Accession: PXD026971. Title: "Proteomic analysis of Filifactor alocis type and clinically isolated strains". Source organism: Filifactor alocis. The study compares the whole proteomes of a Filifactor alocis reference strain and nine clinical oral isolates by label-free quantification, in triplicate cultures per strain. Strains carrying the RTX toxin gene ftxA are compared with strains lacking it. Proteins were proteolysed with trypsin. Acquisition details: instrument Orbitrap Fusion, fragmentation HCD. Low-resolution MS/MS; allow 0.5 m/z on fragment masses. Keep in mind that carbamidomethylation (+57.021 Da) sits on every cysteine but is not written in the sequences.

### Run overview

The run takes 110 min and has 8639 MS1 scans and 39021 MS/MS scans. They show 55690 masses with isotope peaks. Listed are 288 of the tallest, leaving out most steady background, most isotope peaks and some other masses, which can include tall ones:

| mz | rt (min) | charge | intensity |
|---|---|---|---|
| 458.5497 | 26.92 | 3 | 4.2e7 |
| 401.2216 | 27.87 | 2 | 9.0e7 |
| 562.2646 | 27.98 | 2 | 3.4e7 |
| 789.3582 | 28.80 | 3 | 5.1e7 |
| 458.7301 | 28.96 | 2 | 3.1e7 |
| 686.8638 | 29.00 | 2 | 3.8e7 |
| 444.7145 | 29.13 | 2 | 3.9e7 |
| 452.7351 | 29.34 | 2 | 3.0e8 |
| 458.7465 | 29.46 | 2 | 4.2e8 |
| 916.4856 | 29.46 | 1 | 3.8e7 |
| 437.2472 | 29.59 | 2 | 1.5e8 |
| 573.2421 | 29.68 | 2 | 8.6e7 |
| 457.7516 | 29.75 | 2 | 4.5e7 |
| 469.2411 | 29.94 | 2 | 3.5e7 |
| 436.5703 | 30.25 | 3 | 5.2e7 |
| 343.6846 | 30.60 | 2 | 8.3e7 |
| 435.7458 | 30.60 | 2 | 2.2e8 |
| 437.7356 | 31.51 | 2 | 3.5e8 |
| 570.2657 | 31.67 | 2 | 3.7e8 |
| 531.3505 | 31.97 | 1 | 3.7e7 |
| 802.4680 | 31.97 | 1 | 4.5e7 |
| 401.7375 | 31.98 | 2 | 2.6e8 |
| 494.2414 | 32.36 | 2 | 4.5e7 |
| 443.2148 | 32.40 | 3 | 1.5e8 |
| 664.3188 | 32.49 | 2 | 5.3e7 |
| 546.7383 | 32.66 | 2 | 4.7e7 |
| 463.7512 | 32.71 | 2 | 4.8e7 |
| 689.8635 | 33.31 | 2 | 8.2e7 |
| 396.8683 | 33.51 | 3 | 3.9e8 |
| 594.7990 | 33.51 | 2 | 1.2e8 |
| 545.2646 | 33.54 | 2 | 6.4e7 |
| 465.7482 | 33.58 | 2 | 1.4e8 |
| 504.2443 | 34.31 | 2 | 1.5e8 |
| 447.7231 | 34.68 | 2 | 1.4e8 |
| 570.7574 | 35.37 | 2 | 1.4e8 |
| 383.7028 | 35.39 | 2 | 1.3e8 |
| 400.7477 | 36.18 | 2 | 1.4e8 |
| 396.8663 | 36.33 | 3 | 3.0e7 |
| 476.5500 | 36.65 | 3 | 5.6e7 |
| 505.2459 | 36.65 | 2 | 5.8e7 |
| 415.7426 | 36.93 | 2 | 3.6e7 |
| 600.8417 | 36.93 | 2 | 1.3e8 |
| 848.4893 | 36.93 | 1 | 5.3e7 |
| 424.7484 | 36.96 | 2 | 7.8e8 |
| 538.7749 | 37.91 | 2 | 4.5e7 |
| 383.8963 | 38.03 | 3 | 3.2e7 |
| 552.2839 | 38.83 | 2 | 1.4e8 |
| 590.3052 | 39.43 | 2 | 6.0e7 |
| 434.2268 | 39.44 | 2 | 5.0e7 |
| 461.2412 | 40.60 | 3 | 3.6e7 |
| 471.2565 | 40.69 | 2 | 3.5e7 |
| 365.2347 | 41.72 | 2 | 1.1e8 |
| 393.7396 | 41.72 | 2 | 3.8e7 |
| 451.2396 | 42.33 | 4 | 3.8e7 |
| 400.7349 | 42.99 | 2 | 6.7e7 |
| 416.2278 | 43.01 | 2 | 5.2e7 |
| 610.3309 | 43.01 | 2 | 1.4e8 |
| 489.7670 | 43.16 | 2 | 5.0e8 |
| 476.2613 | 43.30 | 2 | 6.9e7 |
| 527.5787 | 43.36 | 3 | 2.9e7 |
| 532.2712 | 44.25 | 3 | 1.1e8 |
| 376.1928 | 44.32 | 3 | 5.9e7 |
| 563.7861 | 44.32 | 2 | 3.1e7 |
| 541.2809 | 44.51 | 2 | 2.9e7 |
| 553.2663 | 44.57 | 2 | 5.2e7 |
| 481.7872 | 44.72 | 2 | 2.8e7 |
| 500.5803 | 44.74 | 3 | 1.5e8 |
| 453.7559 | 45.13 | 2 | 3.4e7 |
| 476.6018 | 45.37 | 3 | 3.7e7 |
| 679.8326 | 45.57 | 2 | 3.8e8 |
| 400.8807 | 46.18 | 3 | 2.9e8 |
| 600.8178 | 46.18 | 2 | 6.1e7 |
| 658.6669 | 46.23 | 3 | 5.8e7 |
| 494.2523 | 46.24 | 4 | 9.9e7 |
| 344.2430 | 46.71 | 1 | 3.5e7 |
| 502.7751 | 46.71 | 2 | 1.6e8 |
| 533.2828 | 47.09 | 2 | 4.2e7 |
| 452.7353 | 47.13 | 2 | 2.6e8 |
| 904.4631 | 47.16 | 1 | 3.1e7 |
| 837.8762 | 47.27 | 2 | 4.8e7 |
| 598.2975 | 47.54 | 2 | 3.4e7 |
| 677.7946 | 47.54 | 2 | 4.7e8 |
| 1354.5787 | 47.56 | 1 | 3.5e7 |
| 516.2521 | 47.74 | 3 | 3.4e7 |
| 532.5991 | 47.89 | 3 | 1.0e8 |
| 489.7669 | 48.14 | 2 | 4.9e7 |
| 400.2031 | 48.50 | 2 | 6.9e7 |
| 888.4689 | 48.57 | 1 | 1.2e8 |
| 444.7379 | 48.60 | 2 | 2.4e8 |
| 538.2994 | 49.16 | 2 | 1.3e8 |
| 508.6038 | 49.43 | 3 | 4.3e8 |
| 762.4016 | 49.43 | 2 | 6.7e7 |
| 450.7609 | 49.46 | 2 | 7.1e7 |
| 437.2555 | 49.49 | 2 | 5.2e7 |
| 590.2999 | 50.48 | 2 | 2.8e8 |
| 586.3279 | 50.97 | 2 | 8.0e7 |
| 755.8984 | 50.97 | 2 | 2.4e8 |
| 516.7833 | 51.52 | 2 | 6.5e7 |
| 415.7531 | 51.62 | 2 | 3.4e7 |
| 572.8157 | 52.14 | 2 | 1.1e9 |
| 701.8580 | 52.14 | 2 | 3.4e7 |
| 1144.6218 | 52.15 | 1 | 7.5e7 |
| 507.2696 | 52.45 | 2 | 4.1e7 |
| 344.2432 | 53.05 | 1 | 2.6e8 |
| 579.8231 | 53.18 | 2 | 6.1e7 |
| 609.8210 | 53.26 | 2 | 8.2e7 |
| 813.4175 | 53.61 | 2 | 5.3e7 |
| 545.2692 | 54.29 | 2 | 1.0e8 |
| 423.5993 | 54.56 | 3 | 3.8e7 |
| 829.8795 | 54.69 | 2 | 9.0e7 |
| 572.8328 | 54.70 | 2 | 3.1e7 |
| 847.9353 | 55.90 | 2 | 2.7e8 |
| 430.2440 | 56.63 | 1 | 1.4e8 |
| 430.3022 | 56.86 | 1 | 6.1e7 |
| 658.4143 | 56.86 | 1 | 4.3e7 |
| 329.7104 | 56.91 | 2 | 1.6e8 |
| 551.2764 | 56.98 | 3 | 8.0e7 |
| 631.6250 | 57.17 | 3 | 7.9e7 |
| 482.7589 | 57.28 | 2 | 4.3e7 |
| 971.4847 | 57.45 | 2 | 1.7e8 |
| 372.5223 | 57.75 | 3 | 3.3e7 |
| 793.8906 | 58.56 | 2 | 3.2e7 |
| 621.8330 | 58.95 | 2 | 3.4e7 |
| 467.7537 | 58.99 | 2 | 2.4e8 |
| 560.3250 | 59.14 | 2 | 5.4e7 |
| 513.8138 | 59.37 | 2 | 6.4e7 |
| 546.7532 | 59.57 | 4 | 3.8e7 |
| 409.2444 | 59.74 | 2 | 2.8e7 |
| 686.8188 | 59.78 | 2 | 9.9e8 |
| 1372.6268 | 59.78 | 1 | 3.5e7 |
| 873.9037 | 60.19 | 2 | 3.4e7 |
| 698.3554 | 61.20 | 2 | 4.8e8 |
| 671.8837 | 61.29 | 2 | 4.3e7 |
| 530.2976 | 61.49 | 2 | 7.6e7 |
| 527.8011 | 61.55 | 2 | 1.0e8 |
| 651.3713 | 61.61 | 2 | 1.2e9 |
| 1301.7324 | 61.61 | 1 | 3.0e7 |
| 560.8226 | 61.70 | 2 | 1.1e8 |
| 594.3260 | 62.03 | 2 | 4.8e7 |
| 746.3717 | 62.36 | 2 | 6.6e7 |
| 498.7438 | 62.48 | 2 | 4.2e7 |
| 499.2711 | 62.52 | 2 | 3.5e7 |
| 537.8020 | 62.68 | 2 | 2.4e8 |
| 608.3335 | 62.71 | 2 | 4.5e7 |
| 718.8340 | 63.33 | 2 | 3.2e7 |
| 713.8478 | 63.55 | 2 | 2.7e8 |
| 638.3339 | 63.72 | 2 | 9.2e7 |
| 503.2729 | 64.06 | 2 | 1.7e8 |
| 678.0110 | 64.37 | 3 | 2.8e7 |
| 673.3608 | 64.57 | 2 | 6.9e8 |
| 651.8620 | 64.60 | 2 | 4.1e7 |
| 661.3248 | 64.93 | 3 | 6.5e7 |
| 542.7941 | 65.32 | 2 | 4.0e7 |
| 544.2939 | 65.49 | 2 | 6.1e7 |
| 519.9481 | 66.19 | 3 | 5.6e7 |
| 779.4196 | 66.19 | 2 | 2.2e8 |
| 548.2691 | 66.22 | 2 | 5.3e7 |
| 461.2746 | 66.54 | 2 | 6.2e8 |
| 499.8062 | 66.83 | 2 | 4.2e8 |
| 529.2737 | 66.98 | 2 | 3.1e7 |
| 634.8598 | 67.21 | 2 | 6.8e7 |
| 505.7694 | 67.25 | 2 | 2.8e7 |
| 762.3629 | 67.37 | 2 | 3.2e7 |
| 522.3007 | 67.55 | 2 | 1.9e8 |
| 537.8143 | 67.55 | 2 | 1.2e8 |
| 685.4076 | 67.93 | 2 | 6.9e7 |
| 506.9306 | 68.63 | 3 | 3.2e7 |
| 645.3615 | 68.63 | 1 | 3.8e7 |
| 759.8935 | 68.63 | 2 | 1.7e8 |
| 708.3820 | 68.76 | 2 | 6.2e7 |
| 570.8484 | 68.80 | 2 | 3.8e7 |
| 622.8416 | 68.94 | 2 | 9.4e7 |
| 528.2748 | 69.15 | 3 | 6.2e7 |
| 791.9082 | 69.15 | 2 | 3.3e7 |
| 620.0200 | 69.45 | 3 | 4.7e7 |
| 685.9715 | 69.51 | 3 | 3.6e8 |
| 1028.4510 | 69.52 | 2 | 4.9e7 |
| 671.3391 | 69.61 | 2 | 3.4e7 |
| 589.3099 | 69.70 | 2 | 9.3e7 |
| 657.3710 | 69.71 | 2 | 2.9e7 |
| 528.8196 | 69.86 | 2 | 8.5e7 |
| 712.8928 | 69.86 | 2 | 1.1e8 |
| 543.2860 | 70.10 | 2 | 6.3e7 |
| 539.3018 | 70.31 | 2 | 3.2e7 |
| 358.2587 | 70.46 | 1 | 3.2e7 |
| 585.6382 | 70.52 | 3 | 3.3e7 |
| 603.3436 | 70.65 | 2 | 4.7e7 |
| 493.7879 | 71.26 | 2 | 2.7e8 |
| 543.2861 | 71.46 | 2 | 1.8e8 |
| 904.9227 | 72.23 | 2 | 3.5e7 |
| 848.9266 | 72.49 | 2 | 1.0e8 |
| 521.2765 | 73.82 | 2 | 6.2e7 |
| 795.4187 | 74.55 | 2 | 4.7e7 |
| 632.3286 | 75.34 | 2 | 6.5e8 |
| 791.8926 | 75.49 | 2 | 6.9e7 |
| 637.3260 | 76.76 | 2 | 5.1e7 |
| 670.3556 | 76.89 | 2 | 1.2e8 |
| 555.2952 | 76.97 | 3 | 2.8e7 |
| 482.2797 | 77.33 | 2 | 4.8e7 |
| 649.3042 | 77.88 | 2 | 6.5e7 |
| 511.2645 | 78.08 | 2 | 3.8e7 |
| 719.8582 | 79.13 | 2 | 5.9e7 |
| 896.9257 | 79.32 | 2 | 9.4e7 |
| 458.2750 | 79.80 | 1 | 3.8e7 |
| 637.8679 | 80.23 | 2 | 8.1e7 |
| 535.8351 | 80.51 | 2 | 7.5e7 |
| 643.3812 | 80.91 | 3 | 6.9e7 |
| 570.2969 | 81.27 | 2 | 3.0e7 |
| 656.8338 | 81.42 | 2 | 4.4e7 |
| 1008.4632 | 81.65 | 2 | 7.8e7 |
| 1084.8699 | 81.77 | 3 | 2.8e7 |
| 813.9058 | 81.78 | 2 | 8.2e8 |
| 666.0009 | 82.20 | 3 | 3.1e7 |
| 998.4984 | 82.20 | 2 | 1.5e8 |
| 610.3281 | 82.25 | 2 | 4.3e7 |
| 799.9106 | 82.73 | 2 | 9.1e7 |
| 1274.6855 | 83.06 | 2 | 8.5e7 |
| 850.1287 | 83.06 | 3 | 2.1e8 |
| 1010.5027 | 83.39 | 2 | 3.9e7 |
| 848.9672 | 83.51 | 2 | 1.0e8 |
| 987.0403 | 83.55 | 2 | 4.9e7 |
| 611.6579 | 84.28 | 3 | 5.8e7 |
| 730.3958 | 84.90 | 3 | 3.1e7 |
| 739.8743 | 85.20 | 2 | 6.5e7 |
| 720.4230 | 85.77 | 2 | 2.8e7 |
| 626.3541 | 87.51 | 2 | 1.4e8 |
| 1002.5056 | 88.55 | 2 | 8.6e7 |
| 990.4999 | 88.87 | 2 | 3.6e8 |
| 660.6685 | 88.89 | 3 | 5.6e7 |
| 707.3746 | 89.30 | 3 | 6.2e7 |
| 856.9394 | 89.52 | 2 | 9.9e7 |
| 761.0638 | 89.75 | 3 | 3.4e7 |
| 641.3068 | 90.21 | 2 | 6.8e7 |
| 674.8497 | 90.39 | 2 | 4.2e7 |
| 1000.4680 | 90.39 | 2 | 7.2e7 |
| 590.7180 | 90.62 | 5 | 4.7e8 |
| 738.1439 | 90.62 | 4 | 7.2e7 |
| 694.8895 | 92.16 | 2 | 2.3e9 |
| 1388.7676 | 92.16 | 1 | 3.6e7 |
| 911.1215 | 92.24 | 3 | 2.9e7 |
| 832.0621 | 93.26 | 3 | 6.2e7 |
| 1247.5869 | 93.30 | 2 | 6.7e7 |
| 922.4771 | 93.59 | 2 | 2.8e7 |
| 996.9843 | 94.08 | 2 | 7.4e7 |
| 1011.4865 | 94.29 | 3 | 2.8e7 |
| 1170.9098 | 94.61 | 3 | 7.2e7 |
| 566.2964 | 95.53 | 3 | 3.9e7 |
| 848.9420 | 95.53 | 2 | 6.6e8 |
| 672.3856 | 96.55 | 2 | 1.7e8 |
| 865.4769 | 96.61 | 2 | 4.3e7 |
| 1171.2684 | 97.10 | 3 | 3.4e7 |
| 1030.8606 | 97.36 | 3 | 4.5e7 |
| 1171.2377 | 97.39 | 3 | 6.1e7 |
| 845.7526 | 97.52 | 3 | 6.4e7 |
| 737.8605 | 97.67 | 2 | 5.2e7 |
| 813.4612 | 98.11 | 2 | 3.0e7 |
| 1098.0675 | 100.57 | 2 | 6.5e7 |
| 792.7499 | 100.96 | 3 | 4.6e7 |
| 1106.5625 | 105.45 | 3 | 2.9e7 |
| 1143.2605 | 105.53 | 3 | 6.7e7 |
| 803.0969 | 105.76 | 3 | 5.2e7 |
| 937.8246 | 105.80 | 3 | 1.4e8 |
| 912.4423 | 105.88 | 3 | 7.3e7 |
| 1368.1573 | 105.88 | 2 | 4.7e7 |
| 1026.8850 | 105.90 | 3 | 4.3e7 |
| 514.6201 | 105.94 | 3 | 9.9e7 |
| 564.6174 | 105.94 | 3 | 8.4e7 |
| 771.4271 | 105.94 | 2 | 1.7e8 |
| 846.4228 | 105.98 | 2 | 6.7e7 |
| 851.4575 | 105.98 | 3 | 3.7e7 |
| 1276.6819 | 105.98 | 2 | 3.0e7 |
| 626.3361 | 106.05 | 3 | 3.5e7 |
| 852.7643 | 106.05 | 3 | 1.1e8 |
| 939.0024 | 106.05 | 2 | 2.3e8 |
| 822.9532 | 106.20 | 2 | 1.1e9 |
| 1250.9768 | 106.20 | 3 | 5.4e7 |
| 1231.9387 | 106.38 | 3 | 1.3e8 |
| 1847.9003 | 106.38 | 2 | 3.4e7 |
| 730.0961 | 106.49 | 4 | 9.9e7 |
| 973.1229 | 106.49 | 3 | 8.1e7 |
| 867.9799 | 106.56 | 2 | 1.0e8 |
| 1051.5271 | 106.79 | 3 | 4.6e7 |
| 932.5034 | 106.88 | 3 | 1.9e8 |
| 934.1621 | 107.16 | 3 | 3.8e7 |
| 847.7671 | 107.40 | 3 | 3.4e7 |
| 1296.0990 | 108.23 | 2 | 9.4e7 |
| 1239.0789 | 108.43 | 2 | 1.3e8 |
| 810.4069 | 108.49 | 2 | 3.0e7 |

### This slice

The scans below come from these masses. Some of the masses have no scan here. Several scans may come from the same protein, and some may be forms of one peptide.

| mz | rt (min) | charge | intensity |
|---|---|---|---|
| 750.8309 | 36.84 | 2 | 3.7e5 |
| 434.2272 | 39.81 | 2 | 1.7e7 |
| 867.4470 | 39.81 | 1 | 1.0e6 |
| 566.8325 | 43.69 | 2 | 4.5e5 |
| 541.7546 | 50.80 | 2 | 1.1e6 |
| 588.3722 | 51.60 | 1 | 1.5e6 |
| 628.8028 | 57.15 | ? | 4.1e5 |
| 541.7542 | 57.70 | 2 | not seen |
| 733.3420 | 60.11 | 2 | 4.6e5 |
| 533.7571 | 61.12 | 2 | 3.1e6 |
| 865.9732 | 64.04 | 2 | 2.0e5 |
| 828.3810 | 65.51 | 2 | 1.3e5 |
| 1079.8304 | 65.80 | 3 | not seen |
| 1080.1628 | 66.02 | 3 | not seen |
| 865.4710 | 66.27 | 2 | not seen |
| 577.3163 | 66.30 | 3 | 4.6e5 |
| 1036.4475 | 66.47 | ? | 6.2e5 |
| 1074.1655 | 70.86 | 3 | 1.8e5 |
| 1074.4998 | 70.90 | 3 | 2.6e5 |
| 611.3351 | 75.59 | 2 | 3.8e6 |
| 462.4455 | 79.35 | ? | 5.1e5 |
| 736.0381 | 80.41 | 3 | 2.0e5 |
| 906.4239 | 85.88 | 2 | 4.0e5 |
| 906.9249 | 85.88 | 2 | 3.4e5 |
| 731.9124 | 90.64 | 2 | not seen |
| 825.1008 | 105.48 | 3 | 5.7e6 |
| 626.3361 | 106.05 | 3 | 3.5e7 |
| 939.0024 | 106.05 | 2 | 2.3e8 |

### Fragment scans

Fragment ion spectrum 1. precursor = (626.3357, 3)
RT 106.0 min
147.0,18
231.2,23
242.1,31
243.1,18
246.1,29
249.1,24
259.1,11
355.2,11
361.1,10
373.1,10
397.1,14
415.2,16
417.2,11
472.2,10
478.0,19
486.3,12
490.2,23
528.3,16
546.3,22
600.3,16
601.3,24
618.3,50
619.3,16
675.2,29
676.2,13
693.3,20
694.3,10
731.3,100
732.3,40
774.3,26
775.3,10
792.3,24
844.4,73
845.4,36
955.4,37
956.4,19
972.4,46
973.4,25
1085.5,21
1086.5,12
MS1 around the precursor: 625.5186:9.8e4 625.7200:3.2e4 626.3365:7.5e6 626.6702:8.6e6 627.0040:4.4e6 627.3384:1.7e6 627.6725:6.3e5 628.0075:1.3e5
Best candidate: EFSSLEVLQILQEDVK
ID confidence: confident
Runners-up: none
Interpreted peaks: 147.0 -> y1, 246.1 -> y2, 249.1 -> a2, 259.1 -> b2-18, 361.1 -> y3, 472.2 -> y4-18, 490.2 -> y4, 546.3 -> b5-18, 600.3 -> y5-18, 601.3 -> y5-17, 618.3 -> y5, 619.3 -> y5 M+1, 675.2 -> b6-18, 676.2 -> b6-18 M+1, 693.3 -> b6, 731.3 -> y6, 732.3 -> y6 M+1, 774.3 -> b7-18, 775.3 -> b7-18 M+1, 792.3 -> b7, 844.4 -> y7, 845.4 -> y7 M+1, 972.4 -> y8, 973.4 -> y8 M+1, 1085.5 -> y9, 1086.5 -> y9 M+1

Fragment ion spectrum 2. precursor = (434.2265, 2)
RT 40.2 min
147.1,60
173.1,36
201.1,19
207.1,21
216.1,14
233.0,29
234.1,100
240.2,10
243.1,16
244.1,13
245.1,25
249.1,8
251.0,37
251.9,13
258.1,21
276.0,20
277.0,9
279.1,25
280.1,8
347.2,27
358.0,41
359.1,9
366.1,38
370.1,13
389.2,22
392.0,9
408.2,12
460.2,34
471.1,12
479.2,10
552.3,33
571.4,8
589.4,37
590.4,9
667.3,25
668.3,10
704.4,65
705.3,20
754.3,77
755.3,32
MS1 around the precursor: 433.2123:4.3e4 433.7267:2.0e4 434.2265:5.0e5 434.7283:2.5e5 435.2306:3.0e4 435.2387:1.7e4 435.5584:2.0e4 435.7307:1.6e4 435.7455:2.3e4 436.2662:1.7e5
Best candidate: LSDYLEK
ID confidence: confident
Runners-up: none
Interpreted peaks: 147.1 -> y1, 173.1 -> a2, 201.1 -> b2, 258.1 -> y2-18, 276.0 -> y2, 389.2 -> y3, 479.2 -> b4, 552.3 -> y4, 667.3 -> y5, 668.3 -> y5 M+1, 754.3 -> y6, 755.3 -> y6 M+1

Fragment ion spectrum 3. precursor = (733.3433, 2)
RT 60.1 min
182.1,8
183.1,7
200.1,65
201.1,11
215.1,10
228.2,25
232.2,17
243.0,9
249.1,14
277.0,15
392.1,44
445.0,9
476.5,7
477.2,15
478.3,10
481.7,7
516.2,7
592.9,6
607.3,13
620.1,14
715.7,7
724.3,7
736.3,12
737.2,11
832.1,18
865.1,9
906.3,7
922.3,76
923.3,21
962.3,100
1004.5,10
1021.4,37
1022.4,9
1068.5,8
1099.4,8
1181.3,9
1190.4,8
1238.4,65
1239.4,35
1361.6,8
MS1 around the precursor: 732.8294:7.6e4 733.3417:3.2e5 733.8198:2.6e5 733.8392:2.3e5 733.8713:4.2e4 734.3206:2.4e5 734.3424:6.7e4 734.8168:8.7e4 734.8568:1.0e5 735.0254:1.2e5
Best candidate: NIGCVGEEEFVGR
ID confidence: confident
Runners-up: none
Interpreted peaks: 200.1 -> a2, 215.1 -> y2-17, 228.2 -> b2, 232.2 -> y2, 445.0 -> b4, 516.2 -> a5, 607.3 -> y5, 620.1 -> y11^2, 724.3 -> prec-18^2, 736.3 -> y6, 865.1 -> y7, 922.3 -> y8, 923.3 -> y8 M+1, 1004.5 -> y9-17, 1021.4 -> y9, 1022.4 -> y9 M+1, 1181.3 -> y10, 1238.4 -> y11, 1239.4 -> y11 M+1

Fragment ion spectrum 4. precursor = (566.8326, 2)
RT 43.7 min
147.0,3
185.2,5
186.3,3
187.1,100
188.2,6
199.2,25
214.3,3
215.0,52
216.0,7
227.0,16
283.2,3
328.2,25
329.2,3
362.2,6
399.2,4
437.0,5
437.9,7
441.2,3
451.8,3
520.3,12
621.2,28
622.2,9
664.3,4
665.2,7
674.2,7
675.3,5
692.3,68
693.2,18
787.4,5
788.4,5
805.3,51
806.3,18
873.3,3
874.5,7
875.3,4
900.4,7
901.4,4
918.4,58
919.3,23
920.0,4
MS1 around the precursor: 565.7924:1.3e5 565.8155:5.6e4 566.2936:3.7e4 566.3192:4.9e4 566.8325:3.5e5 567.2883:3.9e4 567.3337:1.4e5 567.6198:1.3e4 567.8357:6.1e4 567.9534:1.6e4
Best candidate: TIIIATGTNTK
ID confidence: confident
Runners-up: none
Interpreted peaks: 147.0 -> y1, 187.1 -> a2, 215.0 -> b2, 328.2 -> b3, 362.2 -> y3, 441.2 -> b4, 520.3 -> y5, 621.2 -> y6, 622.2 -> y6 M+1, 674.2 -> y7-18, 692.3 -> y7, 693.2 -> y7 M+1, 787.4 -> y8-18, 788.4 -> y8-17, 805.3 -> y8, 806.3 -> y8 M+1, 900.4 -> y9-18, 918.4 -> y9, 919.3 -> y9 M+1

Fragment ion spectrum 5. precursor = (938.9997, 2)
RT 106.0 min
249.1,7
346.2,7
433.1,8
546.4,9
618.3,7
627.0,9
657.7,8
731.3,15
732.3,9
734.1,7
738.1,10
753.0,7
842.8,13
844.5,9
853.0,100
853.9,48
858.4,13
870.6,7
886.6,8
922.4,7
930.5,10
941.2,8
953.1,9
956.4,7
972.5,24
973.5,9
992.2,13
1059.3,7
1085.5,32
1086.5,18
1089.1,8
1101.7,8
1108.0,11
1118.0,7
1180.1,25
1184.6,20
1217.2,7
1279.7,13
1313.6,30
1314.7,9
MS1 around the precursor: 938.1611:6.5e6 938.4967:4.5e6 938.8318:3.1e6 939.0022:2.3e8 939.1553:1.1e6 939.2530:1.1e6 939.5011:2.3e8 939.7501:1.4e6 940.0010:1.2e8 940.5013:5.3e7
The same neutral mass as scan 1, at another charge and at about the same time. Shared peaks include that scan's y5, y6, y7, y8 and y9.
Best candidate: EFSSLEVLQILQEDVK
ID confidence: probable
Runners-up: none
Interpreted peaks: 249.1 -> a2, 346.2 -> b3-18, 433.1 -> b4-18, 618.3 -> y5, 731.3 -> y6, 732.3 -> y6 M+1, 844.5 -> y7, 972.5 -> y8, 973.5 -> y8 M+1, 1085.5 -> y9, 1086.5 -> y9 M+1, 1184.6 -> y10, 1313.6 -> y11, 1314.7 -> y11 M+1

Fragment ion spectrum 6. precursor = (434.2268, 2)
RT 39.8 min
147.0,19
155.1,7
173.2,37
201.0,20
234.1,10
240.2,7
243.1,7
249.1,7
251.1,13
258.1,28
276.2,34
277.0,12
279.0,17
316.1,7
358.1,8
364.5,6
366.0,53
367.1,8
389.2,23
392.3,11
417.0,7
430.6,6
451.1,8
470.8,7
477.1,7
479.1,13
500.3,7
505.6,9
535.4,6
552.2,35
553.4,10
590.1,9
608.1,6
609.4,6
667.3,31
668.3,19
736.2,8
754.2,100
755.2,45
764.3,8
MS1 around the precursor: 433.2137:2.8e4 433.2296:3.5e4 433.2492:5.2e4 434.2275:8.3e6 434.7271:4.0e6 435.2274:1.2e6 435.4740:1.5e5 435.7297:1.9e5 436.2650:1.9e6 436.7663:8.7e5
The same precursor as scan 2 and at about the same time. Recurring here: that scan's b2, b4, y1, y2, y3, y4, y5 and y6.
Best candidate: LSDYLEK
ID confidence: confident
Runners-up: none
Interpreted peaks: 147.0 -> y1, 173.2 -> a2, 201.0 -> b2, 258.1 -> y2-18, 276.2 -> y2, 316.1 -> b3, 389.2 -> y3, 451.1 -> a4, 479.1 -> b4, 552.2 -> y4, 553.4 -> y4 M+1, 667.3 -> y5, 754.2 -> y6, 755.2 -> y6 M+1

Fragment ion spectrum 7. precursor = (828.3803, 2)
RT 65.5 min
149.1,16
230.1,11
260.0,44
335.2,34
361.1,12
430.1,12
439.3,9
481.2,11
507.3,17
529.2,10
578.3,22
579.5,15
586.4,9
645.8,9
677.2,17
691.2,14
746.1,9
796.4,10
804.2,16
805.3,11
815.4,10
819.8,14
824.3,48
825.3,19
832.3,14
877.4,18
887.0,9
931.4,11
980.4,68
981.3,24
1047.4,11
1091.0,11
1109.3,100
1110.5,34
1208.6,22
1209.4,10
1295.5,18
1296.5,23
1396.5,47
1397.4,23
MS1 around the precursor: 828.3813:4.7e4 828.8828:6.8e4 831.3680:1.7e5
Best candidate: MQTSVEGVFVAGDCR
ID confidence: confident
Runners-up: none
Interpreted peaks: 260.0 -> b2, 335.2 -> y2, 361.1 -> b3, 430.1 -> b4-18, 507.3 -> y4, 529.2 -> b5-18, 578.3 -> y5, 677.2 -> y6, 815.4 -> b8-17, 824.3 -> y7, 825.3 -> y7 M+1, 832.3 -> b8, 980.4 -> y9, 981.3 -> y9 M+1, 1109.3 -> y10, 1110.5 -> y10 M+1, 1208.6 -> y11, 1209.4 -> y11 M+1, 1295.5 -> y12, 1396.5 -> y13, 1397.4 -> y13 M+1

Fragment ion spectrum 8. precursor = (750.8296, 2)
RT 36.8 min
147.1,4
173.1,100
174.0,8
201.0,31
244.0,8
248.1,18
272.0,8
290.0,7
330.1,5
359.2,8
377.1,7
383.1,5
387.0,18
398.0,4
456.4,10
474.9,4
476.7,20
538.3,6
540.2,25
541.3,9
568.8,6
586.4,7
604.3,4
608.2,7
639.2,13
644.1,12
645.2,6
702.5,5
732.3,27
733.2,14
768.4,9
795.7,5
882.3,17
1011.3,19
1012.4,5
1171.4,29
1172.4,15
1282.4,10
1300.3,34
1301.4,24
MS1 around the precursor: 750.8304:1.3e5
Best candidate: TVECENEVYETK
ID confidence: confident
Runners-up: none
Interpreted peaks: 147.1 -> y1, 173.1 -> a2, 201.0 -> b2, 248.1 -> y2, 330.1 -> b3, 359.2 -> y3-18, 377.1 -> y3, 540.2 -> y4, 541.3 -> y4 M+1, 586.4 -> y9^2, 639.2 -> y5, 733.2 -> b6, 768.4 -> y6, 882.3 -> y7, 1011.3 -> y8, 1012.4 -> y8 M+1, 1171.4 -> y9, 1172.4 -> y9 M+1, 1282.4 -> y10-18, 1300.3 -> y10, 1301.4 -> y10 M+1

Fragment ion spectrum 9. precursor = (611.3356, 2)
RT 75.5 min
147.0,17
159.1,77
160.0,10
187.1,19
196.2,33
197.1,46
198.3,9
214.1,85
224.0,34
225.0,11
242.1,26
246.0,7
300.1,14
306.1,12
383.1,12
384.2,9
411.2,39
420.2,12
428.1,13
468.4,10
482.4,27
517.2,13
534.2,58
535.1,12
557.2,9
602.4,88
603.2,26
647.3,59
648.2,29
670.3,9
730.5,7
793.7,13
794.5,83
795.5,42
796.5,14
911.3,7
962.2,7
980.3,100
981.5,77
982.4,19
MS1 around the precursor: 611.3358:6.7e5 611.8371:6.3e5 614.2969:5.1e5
Best candidate: QLWFINSSVK
ID confidence: confident
Runners-up: none
Interpreted peaks: 147.0 -> y1, 159.1 -> imm W, 214.1 -> a2, 224.0 -> b2-18, 242.1 -> b2, 246.0 -> y2, 411.2 -> b3-17, 420.2 -> y4, 428.1 -> b3, 517.2 -> y5-17, 534.2 -> y5, 535.1 -> y5 M+1, 557.2 -> b4-18, 602.4 -> prec-18^2, 647.3 -> y6, 648.2 -> y6 M+1, 670.3 -> b5-18, 794.5 -> y7, 795.5 -> y7 M+1, 980.3 -> y8, 981.5 -> y8 M+1

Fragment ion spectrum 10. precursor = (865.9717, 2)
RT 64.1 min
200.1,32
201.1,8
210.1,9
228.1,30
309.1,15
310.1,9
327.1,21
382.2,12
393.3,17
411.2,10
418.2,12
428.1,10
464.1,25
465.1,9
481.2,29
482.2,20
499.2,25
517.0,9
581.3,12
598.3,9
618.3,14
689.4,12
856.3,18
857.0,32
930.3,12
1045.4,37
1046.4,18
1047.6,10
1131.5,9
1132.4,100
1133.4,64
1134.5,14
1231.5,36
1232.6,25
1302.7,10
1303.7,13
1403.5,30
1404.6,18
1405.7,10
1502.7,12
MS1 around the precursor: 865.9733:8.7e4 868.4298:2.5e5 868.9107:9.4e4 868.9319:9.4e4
Best candidate: QVVTAVSDGAIATVAAEK selected as M+1
ID confidence: confident
Runners-up: none
Interpreted peaks: 200.1 -> a2, 210.1 -> b2-18, 228.1 -> b2, 309.1 -> b3-18, 327.1 -> b3, 411.2 -> b4-17, 418.2 -> y4, 428.1 -> b4, 481.2 -> b5-18, 499.2 -> b5, 517.0 -> y5, 581.3 -> b6-17, 598.3 -> b6, 618.3 -> y6, 689.4 -> y7, 930.3 -> y10, 1045.4 -> y11, 1046.4 -> y11 M+1, 1132.4 -> y12, 1133.4 -> y12 M+1, 1231.5 -> y13, 1232.6 -> y13 M+1, 1302.7 -> y14, 1403.5 -> y15, 1404.6 -> y15 M+1, 1502.7 -> y16

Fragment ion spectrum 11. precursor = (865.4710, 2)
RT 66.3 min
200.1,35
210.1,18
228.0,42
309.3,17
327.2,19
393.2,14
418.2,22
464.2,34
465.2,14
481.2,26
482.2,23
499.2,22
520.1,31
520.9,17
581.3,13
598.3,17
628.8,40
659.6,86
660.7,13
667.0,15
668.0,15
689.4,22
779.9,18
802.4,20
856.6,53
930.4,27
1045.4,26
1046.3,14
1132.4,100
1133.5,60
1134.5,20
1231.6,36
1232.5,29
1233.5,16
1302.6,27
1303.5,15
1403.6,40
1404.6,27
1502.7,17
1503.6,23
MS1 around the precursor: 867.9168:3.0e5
Best candidate: QVVTAVSDGAIATVAAEK
ID confidence: confident
Runners-up: none
Interpreted peaks: 200.1 -> a2, 210.1 -> b2-18, 228.0 -> b2, 327.2 -> b3, 418.2 -> y4, 481.2 -> b5-18, 499.2 -> b5, 581.3 -> b6-17, 598.3 -> b6, 689.4 -> y7, 802.4 -> y8, 856.6 -> prec-18^2, 930.4 -> y10, 1045.4 -> y11, 1046.3 -> y11 M+1, 1132.4 -> y12, 1133.5 -> y12 M+1, 1231.6 -> y13, 1232.5 -> y13 M+1, 1302.6 -> y14, 1303.5 -> y14 M+1, 1403.6 -> y15, 1404.6 -> y15 M+1, 1502.7 -> y16

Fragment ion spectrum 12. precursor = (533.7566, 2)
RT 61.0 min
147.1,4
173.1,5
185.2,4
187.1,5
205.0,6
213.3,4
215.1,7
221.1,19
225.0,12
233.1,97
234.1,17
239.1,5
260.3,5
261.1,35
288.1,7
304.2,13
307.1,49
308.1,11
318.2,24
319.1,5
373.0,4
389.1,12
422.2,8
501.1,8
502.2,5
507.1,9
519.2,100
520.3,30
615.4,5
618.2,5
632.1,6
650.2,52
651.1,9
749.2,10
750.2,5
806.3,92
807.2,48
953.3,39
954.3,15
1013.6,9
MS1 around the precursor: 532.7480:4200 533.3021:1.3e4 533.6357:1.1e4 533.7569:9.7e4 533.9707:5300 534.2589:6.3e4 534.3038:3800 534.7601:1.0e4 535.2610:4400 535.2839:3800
Best candidate: IFGVMPDCK
ID confidence: confident
Runners-up: none
Interpreted peaks: 147.1 -> y1, 233.1 -> a2, 260.3 -> y4^2, 261.1 -> b2, 307.1 -> y2, 318.2 -> b3, 389.1 -> a4, 422.2 -> y3, 501.1 -> y4-18, 519.2 -> y4, 520.3 -> y4 M+1, 632.1 -> y5-18, 650.2 -> y5, 651.1 -> y5 M+1, 749.2 -> y6, 750.2 -> y6 M+1, 806.3 -> y7, 807.2 -> y7 M+1, 953.3 -> y8, 954.3 -> y8 M+1

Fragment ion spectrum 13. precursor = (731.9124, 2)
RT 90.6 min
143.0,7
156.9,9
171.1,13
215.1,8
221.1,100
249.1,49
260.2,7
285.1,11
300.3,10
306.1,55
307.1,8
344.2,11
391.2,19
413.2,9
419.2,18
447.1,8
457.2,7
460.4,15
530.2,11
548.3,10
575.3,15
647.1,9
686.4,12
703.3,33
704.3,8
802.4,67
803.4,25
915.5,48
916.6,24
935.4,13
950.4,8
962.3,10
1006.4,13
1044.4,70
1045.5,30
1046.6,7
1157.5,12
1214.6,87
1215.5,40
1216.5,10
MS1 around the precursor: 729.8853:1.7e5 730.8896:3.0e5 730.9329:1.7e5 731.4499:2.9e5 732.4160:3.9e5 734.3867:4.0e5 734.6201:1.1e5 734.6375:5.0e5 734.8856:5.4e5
Best candidate: TFGLEIVQDTVLK
ID confidence: confident
Runners-up: none
Interpreted peaks: 221.1 -> a2, 249.1 -> b2, 260.2 -> y2, 306.1 -> b3, 391.2 -> a4, 419.2 -> b4, 460.4 -> y4, 530.2 -> b5-18, 548.3 -> b5, 575.3 -> y5, 686.4 -> y6-17, 703.3 -> y6, 704.3 -> y6 M+1, 802.4 -> y7, 803.4 -> y7 M+1, 915.5 -> y8, 916.6 -> y8 M+1, 1044.4 -> y9, 1045.5 -> y9 M+1, 1157.5 -> y10, 1214.6 -> y11, 1215.5 -> y11 M+1

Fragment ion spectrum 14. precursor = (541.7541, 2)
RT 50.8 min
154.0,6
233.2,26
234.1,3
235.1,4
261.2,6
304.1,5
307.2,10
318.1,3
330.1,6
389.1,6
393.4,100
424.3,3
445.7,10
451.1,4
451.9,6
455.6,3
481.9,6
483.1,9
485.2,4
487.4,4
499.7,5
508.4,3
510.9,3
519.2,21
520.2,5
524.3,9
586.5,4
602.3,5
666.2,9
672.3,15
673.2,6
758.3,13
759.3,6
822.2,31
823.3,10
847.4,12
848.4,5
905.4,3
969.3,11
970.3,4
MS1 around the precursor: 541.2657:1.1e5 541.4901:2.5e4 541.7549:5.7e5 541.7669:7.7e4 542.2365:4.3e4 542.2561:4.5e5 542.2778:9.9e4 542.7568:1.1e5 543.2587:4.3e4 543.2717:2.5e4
Compared with scan 12, the neutral mass is about 15.99 Da heavier. The peaks in common include that scan's b2, b3, y2 and y4. Moved by the same mass: scan 12's y5 to 666.2, y7 to 822.2, y8 to 969.3.
Best candidate: IFGVM[Oxidation]PDCK
ID confidence: confident
Runners-up: none
Interpreted peaks: 233.2 -> a2, 261.2 -> b2, 307.2 -> y2, 318.1 -> b3, 485.2 -> y8^2, 519.2 -> y4, 520.2 -> y4 M+1, 666.2 -> y5, 758.3 -> b7-18, 759.3 -> b7-18 M+1, 822.2 -> y7, 823.3 -> y7 M+1, 969.3 -> y8, 970.3 -> y8 M+1

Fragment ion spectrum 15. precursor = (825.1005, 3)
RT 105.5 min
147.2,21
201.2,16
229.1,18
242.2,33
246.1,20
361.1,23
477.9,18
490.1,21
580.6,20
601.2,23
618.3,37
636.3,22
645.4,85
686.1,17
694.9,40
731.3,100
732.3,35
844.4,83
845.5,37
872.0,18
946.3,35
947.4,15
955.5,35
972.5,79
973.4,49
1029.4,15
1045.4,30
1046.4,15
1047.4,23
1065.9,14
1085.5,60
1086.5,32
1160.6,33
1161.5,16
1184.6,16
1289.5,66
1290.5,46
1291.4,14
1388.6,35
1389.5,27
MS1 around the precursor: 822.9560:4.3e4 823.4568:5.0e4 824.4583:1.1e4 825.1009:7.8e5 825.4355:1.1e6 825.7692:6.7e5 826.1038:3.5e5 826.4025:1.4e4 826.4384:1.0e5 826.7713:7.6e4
Against scan 1, this peptide measures about 596.29 Da heavier. Shared peaks include scan 1's y2, y3, y4, y5, y6, y7, y8 and y9. Moved by the same mass: that scan's b6 to 1289.5 (b11 here), b7 to 1388.6 (b12 here).
Best candidate: EVDPREFSSLEVLQILQEDVK
ID confidence: confident
Runners-up: none
Interpreted peaks: 147.2 -> y1, 229.1 -> b2 or y2-17, 246.1 -> y2, 361.1 -> y3, 490.1 -> y4, 580.6 -> b10^2, 601.2 -> y5-17, 618.3 -> y5, 636.3 -> b11-18^2, 645.4 -> b11^2, 694.9 -> b12^2, 731.3 -> y6, 732.3 -> y6 M+1, 844.4 -> y7, 845.5 -> y7 M+1, 872.0 -> b15^2, 955.5 -> y8-17, 972.5 -> y8, 973.4 -> y8 M+1, 1029.4 -> b9-18, 1047.4 -> b9, 1065.9 -> y18^2, 1085.5 -> y9, 1086.5 -> y9 M+1, 1160.6 -> b10, 1161.5 -> b10 M+1, 1184.6 -> y10, 1289.5 -> b11, 1290.5 -> b11 M+1, 1388.6 -> b12, 1389.5 -> b12 M+1

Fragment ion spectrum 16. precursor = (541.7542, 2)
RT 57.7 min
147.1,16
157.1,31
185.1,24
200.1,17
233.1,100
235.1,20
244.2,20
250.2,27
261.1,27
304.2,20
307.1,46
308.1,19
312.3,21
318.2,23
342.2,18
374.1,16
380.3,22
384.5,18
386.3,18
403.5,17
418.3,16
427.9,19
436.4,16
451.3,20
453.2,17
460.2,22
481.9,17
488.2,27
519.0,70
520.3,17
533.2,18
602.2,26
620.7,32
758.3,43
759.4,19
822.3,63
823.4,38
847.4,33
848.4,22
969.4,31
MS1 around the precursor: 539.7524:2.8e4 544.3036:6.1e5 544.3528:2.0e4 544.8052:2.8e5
Same precursor as scan 14, but 7 min later. Shared peaks include scan 14's b2, b3, y2, y4, y7 and y8.
Best candidate: IFGVM[Oxidation]PDCK
ID confidence: confident
Runners-up: none
Interpreted peaks: 147.1 -> y1, 233.1 -> a2, 261.1 -> b2, 307.1 -> y2, 318.2 -> b3, 519.0 -> y4, 758.3 -> b7-18, 759.4 -> b7-18 M+1, 822.3 -> y7, 823.4 -> y7 M+1, 969.4 -> y8

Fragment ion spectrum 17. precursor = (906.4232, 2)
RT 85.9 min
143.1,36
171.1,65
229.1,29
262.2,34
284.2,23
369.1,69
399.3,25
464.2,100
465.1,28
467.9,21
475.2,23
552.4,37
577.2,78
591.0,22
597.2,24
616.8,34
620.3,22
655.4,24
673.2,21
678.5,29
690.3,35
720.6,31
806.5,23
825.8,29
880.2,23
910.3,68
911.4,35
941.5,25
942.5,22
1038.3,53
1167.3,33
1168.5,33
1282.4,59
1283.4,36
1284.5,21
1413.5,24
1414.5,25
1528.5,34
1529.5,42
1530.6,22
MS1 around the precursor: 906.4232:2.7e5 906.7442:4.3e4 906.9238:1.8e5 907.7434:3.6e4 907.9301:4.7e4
Best candidate: GLLDMDEQGYIISDDK
ID confidence: confident
Runners-up: none
Interpreted peaks: 143.1 -> a2, 171.1 -> b2, 262.2 -> y2, 284.2 -> b3, 399.3 -> b4, 464.2 -> y4, 465.1 -> y4 M+1, 577.2 -> y5, 673.2 -> y6-17, 690.3 -> y6, 910.3 -> y8, 911.4 -> y8 M+1, 941.5 -> b9-18, 1038.3 -> y9, 1167.3 -> y10, 1282.4 -> y11, 1283.4 -> y11 M+1, 1413.5 -> y12, 1414.5 -> y12 M+1, 1528.5 -> y13

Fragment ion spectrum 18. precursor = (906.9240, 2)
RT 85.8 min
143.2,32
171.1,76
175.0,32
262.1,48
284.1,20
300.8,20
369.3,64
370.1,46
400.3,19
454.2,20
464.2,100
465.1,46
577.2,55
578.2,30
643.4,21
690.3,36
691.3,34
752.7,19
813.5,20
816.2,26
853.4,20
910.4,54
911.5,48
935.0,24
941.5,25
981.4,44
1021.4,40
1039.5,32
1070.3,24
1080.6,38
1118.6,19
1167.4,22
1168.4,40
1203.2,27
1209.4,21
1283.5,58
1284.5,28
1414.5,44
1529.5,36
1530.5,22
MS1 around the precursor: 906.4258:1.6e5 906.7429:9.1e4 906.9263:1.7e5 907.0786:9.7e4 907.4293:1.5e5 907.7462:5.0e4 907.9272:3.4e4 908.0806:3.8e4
Best candidate: GLLDMDEQGYIISDDK selected as M+1
ID confidence: probable
Runners-up: none
Interpreted peaks: 143.2 -> a2, 171.1 -> b2, 262.1 -> y2, 284.1 -> b3, 464.2 -> y4, 577.2 -> y5, 690.3 -> y6, 853.4 -> y7, 910.4 -> y8, 1021.4 -> y9-17, 1167.4 -> y10

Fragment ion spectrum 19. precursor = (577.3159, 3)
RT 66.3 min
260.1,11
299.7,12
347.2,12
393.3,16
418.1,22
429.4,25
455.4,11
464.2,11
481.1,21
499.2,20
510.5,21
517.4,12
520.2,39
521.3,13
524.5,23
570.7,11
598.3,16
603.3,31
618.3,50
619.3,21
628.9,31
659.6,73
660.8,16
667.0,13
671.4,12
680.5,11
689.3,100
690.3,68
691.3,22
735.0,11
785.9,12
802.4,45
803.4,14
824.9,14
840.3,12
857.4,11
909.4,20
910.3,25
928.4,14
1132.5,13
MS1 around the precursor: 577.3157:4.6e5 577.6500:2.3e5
Same neutral mass as scan 11, in a different charge state and at about the same time. The peaks in common include that scan's b5, b6, y4, y7, y8 and y12.
Best candidate: QVVTAVSDGAIATVAAEK
ID confidence: confident
Runners-up: none
Interpreted peaks: 299.7 -> b6^2, 347.2 -> y3, 418.1 -> y4, 429.4 -> b9^2, 499.2 -> b5, 517.4 -> y5, 598.3 -> b6, 618.3 -> y6, 619.3 -> y6 M+1, 671.4 -> y7-18, 689.3 -> y7, 802.4 -> y8, 803.4 -> y8 M+1, 857.4 -> b9, 928.4 -> b10, 1132.5 -> y12

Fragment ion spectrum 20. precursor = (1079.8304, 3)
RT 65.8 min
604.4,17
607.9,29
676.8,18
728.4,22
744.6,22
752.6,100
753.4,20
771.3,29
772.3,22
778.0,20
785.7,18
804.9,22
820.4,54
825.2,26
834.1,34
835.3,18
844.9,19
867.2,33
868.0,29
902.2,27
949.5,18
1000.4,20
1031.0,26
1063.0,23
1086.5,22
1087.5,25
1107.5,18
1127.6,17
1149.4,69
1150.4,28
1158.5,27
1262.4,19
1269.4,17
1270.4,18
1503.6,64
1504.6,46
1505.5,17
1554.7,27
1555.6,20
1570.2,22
Best candidate: GQHGGQIM[Oxidation]STNSIENYPGSIAEESGESLTAR selected as M+1
ID confidence: probable
Runners-up: none
Interpreted peaks: 607.9 -> b12^2, 752.6 -> y15^2, 785.7 -> b15^2, 820.4 -> y8, 825.2 -> b8, 834.1 -> y16^2, 867.2 -> b16^2, 949.5 -> y9, 1149.4 -> y11, 1150.4 -> y11 M+1, 1262.4 -> y12, 1503.6 -> y15, 1504.6 -> y15 M+1

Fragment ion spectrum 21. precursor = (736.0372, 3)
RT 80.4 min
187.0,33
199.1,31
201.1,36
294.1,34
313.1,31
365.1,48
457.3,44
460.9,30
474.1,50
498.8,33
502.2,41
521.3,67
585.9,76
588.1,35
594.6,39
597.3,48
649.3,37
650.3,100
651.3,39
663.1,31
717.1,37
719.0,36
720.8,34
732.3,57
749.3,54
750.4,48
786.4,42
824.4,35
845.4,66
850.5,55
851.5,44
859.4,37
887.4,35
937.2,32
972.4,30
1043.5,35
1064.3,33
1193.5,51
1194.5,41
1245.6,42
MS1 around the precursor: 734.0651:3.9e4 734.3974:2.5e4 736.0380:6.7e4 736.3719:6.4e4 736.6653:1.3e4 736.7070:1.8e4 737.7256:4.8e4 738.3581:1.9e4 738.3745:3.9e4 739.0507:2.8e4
Best candidate: none found

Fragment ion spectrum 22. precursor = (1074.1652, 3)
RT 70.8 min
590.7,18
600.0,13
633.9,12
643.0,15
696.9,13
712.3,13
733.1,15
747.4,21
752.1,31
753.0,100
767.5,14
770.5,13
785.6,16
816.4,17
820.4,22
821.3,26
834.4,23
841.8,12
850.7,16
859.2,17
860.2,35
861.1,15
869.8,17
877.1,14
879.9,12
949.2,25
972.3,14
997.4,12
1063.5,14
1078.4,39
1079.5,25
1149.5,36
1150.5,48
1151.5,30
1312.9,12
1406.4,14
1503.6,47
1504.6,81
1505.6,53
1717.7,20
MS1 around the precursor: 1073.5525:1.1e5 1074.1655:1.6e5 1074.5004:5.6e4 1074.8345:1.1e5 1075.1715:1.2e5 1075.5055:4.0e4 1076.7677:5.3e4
Best candidate: GQHGGQIMSTNSIENYPGSIAEESGESLTAR
ID confidence: probable
Runners-up: none
Interpreted peaks: 600.0 -> b12^2, 752.1 -> y15^2, 820.4 -> y8, 834.4 -> y16^2, 859.2 -> b16^2, 997.4 -> b10, 1063.5 -> b21-17^2 or b21-18^2, 1078.4 -> y10, 1079.5 -> y10 M+1, 1149.5 -> y11, 1503.6 -> y15, 1717.7 -> b16

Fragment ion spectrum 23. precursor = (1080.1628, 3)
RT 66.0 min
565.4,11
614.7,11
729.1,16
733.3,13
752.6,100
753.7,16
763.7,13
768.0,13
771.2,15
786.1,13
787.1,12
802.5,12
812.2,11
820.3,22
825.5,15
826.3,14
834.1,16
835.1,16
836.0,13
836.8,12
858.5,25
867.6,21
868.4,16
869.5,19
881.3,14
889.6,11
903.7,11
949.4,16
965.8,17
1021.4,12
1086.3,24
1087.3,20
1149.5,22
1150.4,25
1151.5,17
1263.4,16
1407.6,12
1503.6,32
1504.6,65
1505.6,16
Best candidate: GQHGGQIM[Oxidation]STN[Deamidated]SIENYPGSIAEESGESLTAR selected as M+1
ID confidence: unlikely
Runners-up: GQHGGQIM[Oxidation]STNSIENYPGSIAEESGESLTAR selected as M+2 [unlikely]; GQHGGQIM[Oxidation]STNSIEN[Deamidated]YPGSIAEESGESLTAR selected as M+1 [unlikely]
The extra dalton could be deamidation or an isotope peak.
Interpreted peaks under the best match: 733.3 -> y7, 752.6 -> y15^2, 820.3 -> y8, 834.1 -> y16^2, 949.4 -> y9, 1149.5 -> y11, 1503.6 -> y15

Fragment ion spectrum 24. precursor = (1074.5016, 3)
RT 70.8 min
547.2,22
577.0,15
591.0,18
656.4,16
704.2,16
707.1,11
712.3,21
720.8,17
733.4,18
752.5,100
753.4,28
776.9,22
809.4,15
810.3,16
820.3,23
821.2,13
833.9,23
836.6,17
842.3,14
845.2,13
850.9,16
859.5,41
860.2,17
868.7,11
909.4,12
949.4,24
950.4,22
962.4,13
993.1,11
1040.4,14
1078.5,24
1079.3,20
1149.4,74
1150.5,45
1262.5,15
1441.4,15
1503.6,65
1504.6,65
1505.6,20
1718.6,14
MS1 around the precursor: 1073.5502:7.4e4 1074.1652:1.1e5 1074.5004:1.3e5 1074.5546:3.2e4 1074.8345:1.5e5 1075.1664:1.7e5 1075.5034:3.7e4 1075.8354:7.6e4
Best candidate: GQHGGQIMSTNSIENYPGSIAEESGESLTAR selected as M+1
ID confidence: probable
Runners-up: none
Interpreted peaks: 547.2 -> y5, 656.4 -> b13^2, 720.8 -> b14^2, 733.4 -> y7, 752.5 -> y15^2, 809.4 -> b8, 820.3 -> y8, 821.2 -> y8 M+1, 833.9 -> y16^2, 859.5 -> b16^2, 949.4 -> y9, 1078.5 -> y10, 1079.3 -> y10 M+1, 1149.4 -> y11, 1150.5 -> y11 M+1, 1262.5 -> y12, 1503.6 -> y15, 1504.6 -> y15 M+1

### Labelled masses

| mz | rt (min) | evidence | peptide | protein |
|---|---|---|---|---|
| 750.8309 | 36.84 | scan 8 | TVECENEVYETK | trxB |
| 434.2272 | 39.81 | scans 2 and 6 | LSDYLEK | Ferritin/DPS domain-containing protein (D6GU64) |
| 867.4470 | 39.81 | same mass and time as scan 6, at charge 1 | LSDYLEK | Ferritin/DPS domain-containing protein (D6GU64) |
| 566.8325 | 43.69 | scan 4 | TIIIATGTNTK | trxB |
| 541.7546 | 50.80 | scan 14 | IFGVM[Oxidation]PDCK | Ferritin/DPS domain-containing protein (D6GU64) |
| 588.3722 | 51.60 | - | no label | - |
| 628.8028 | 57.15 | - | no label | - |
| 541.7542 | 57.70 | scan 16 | IFGVM[Oxidation]PDCK | Ferritin/DPS domain-containing protein (D6GU64) |
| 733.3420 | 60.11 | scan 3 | NIGCVGEEEFVGR | trxB |
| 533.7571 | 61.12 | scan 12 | IFGVMPDCK | Ferritin/DPS domain-containing protein (D6GU64) |
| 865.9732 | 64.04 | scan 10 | QVVTAVSDGAIATVAAEK selected as M+1 | trxB |
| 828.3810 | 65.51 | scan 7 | MQTSVEGVFVAGDCR | trxB |
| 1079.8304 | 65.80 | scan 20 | GQHGGQIM[Oxidation]STNSIENYPGSIAEESGESLTAR selected as M+1 | trxB |
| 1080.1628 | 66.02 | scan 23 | GQHGGQIM[Oxidation]STN[Deamidated]SIENYPGSIAEESGESLTAR selected as M+1 (only a guess) | trxB, if the peptide is right |
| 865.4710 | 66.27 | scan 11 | QVVTAVSDGAIATVAAEK | trxB |
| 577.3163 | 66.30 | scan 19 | QVVTAVSDGAIATVAAEK | trxB |
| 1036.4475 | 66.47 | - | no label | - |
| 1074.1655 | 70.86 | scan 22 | GQHGGQIMSTNSIENYPGSIAEESGESLTAR | trxB |
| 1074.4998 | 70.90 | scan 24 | GQHGGQIMSTNSIENYPGSIAEESGESLTAR selected as M+1 | trxB |
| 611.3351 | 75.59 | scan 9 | QLWFINSSVK | Ferritin/DPS domain-containing protein (D6GU64) |
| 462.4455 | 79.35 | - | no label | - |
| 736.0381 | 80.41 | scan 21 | no label | - |
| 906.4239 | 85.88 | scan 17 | GLLDMDEQGYIISDDK | trxB |
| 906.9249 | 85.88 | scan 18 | GLLDMDEQGYIISDDK selected as M+1 | trxB |
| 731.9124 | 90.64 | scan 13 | TFGLEIVQDTVLK | trxB |
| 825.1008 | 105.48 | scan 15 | EVDPREFSSLEVLQILQEDVK | Ferritin/DPS domain-containing protein (D6GU64) |
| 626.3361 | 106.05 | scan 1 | EFSSLEVLQILQEDVK | Ferritin/DPS domain-containing protein (D6GU64) |
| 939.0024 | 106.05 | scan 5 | EFSSLEVLQILQEDVK | Ferritin/DPS domain-containing protein (D6GU64) |

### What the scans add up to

- Scans 1, 2, 5, 6, 9, 12, 14, 15 and 16: 5 peptides of Ferritin/DPS domain-containing protein (HMPREF0389_01654, D6GU64). These scans cover residues 61-76, 81-101 and 136-145 of its 145 residues.
- Scans 3, 4, 7, 8, 10, 11, 13, 17, 18, 19, 20, 22 and 24: 8 peptides of Thioredoxin reductase (trxB, D6GPI8). These scans cover residues 36-66, 73-85, 94-129, 254-284 and 290-307 of its 314 residues. Scan 23 may belong here too.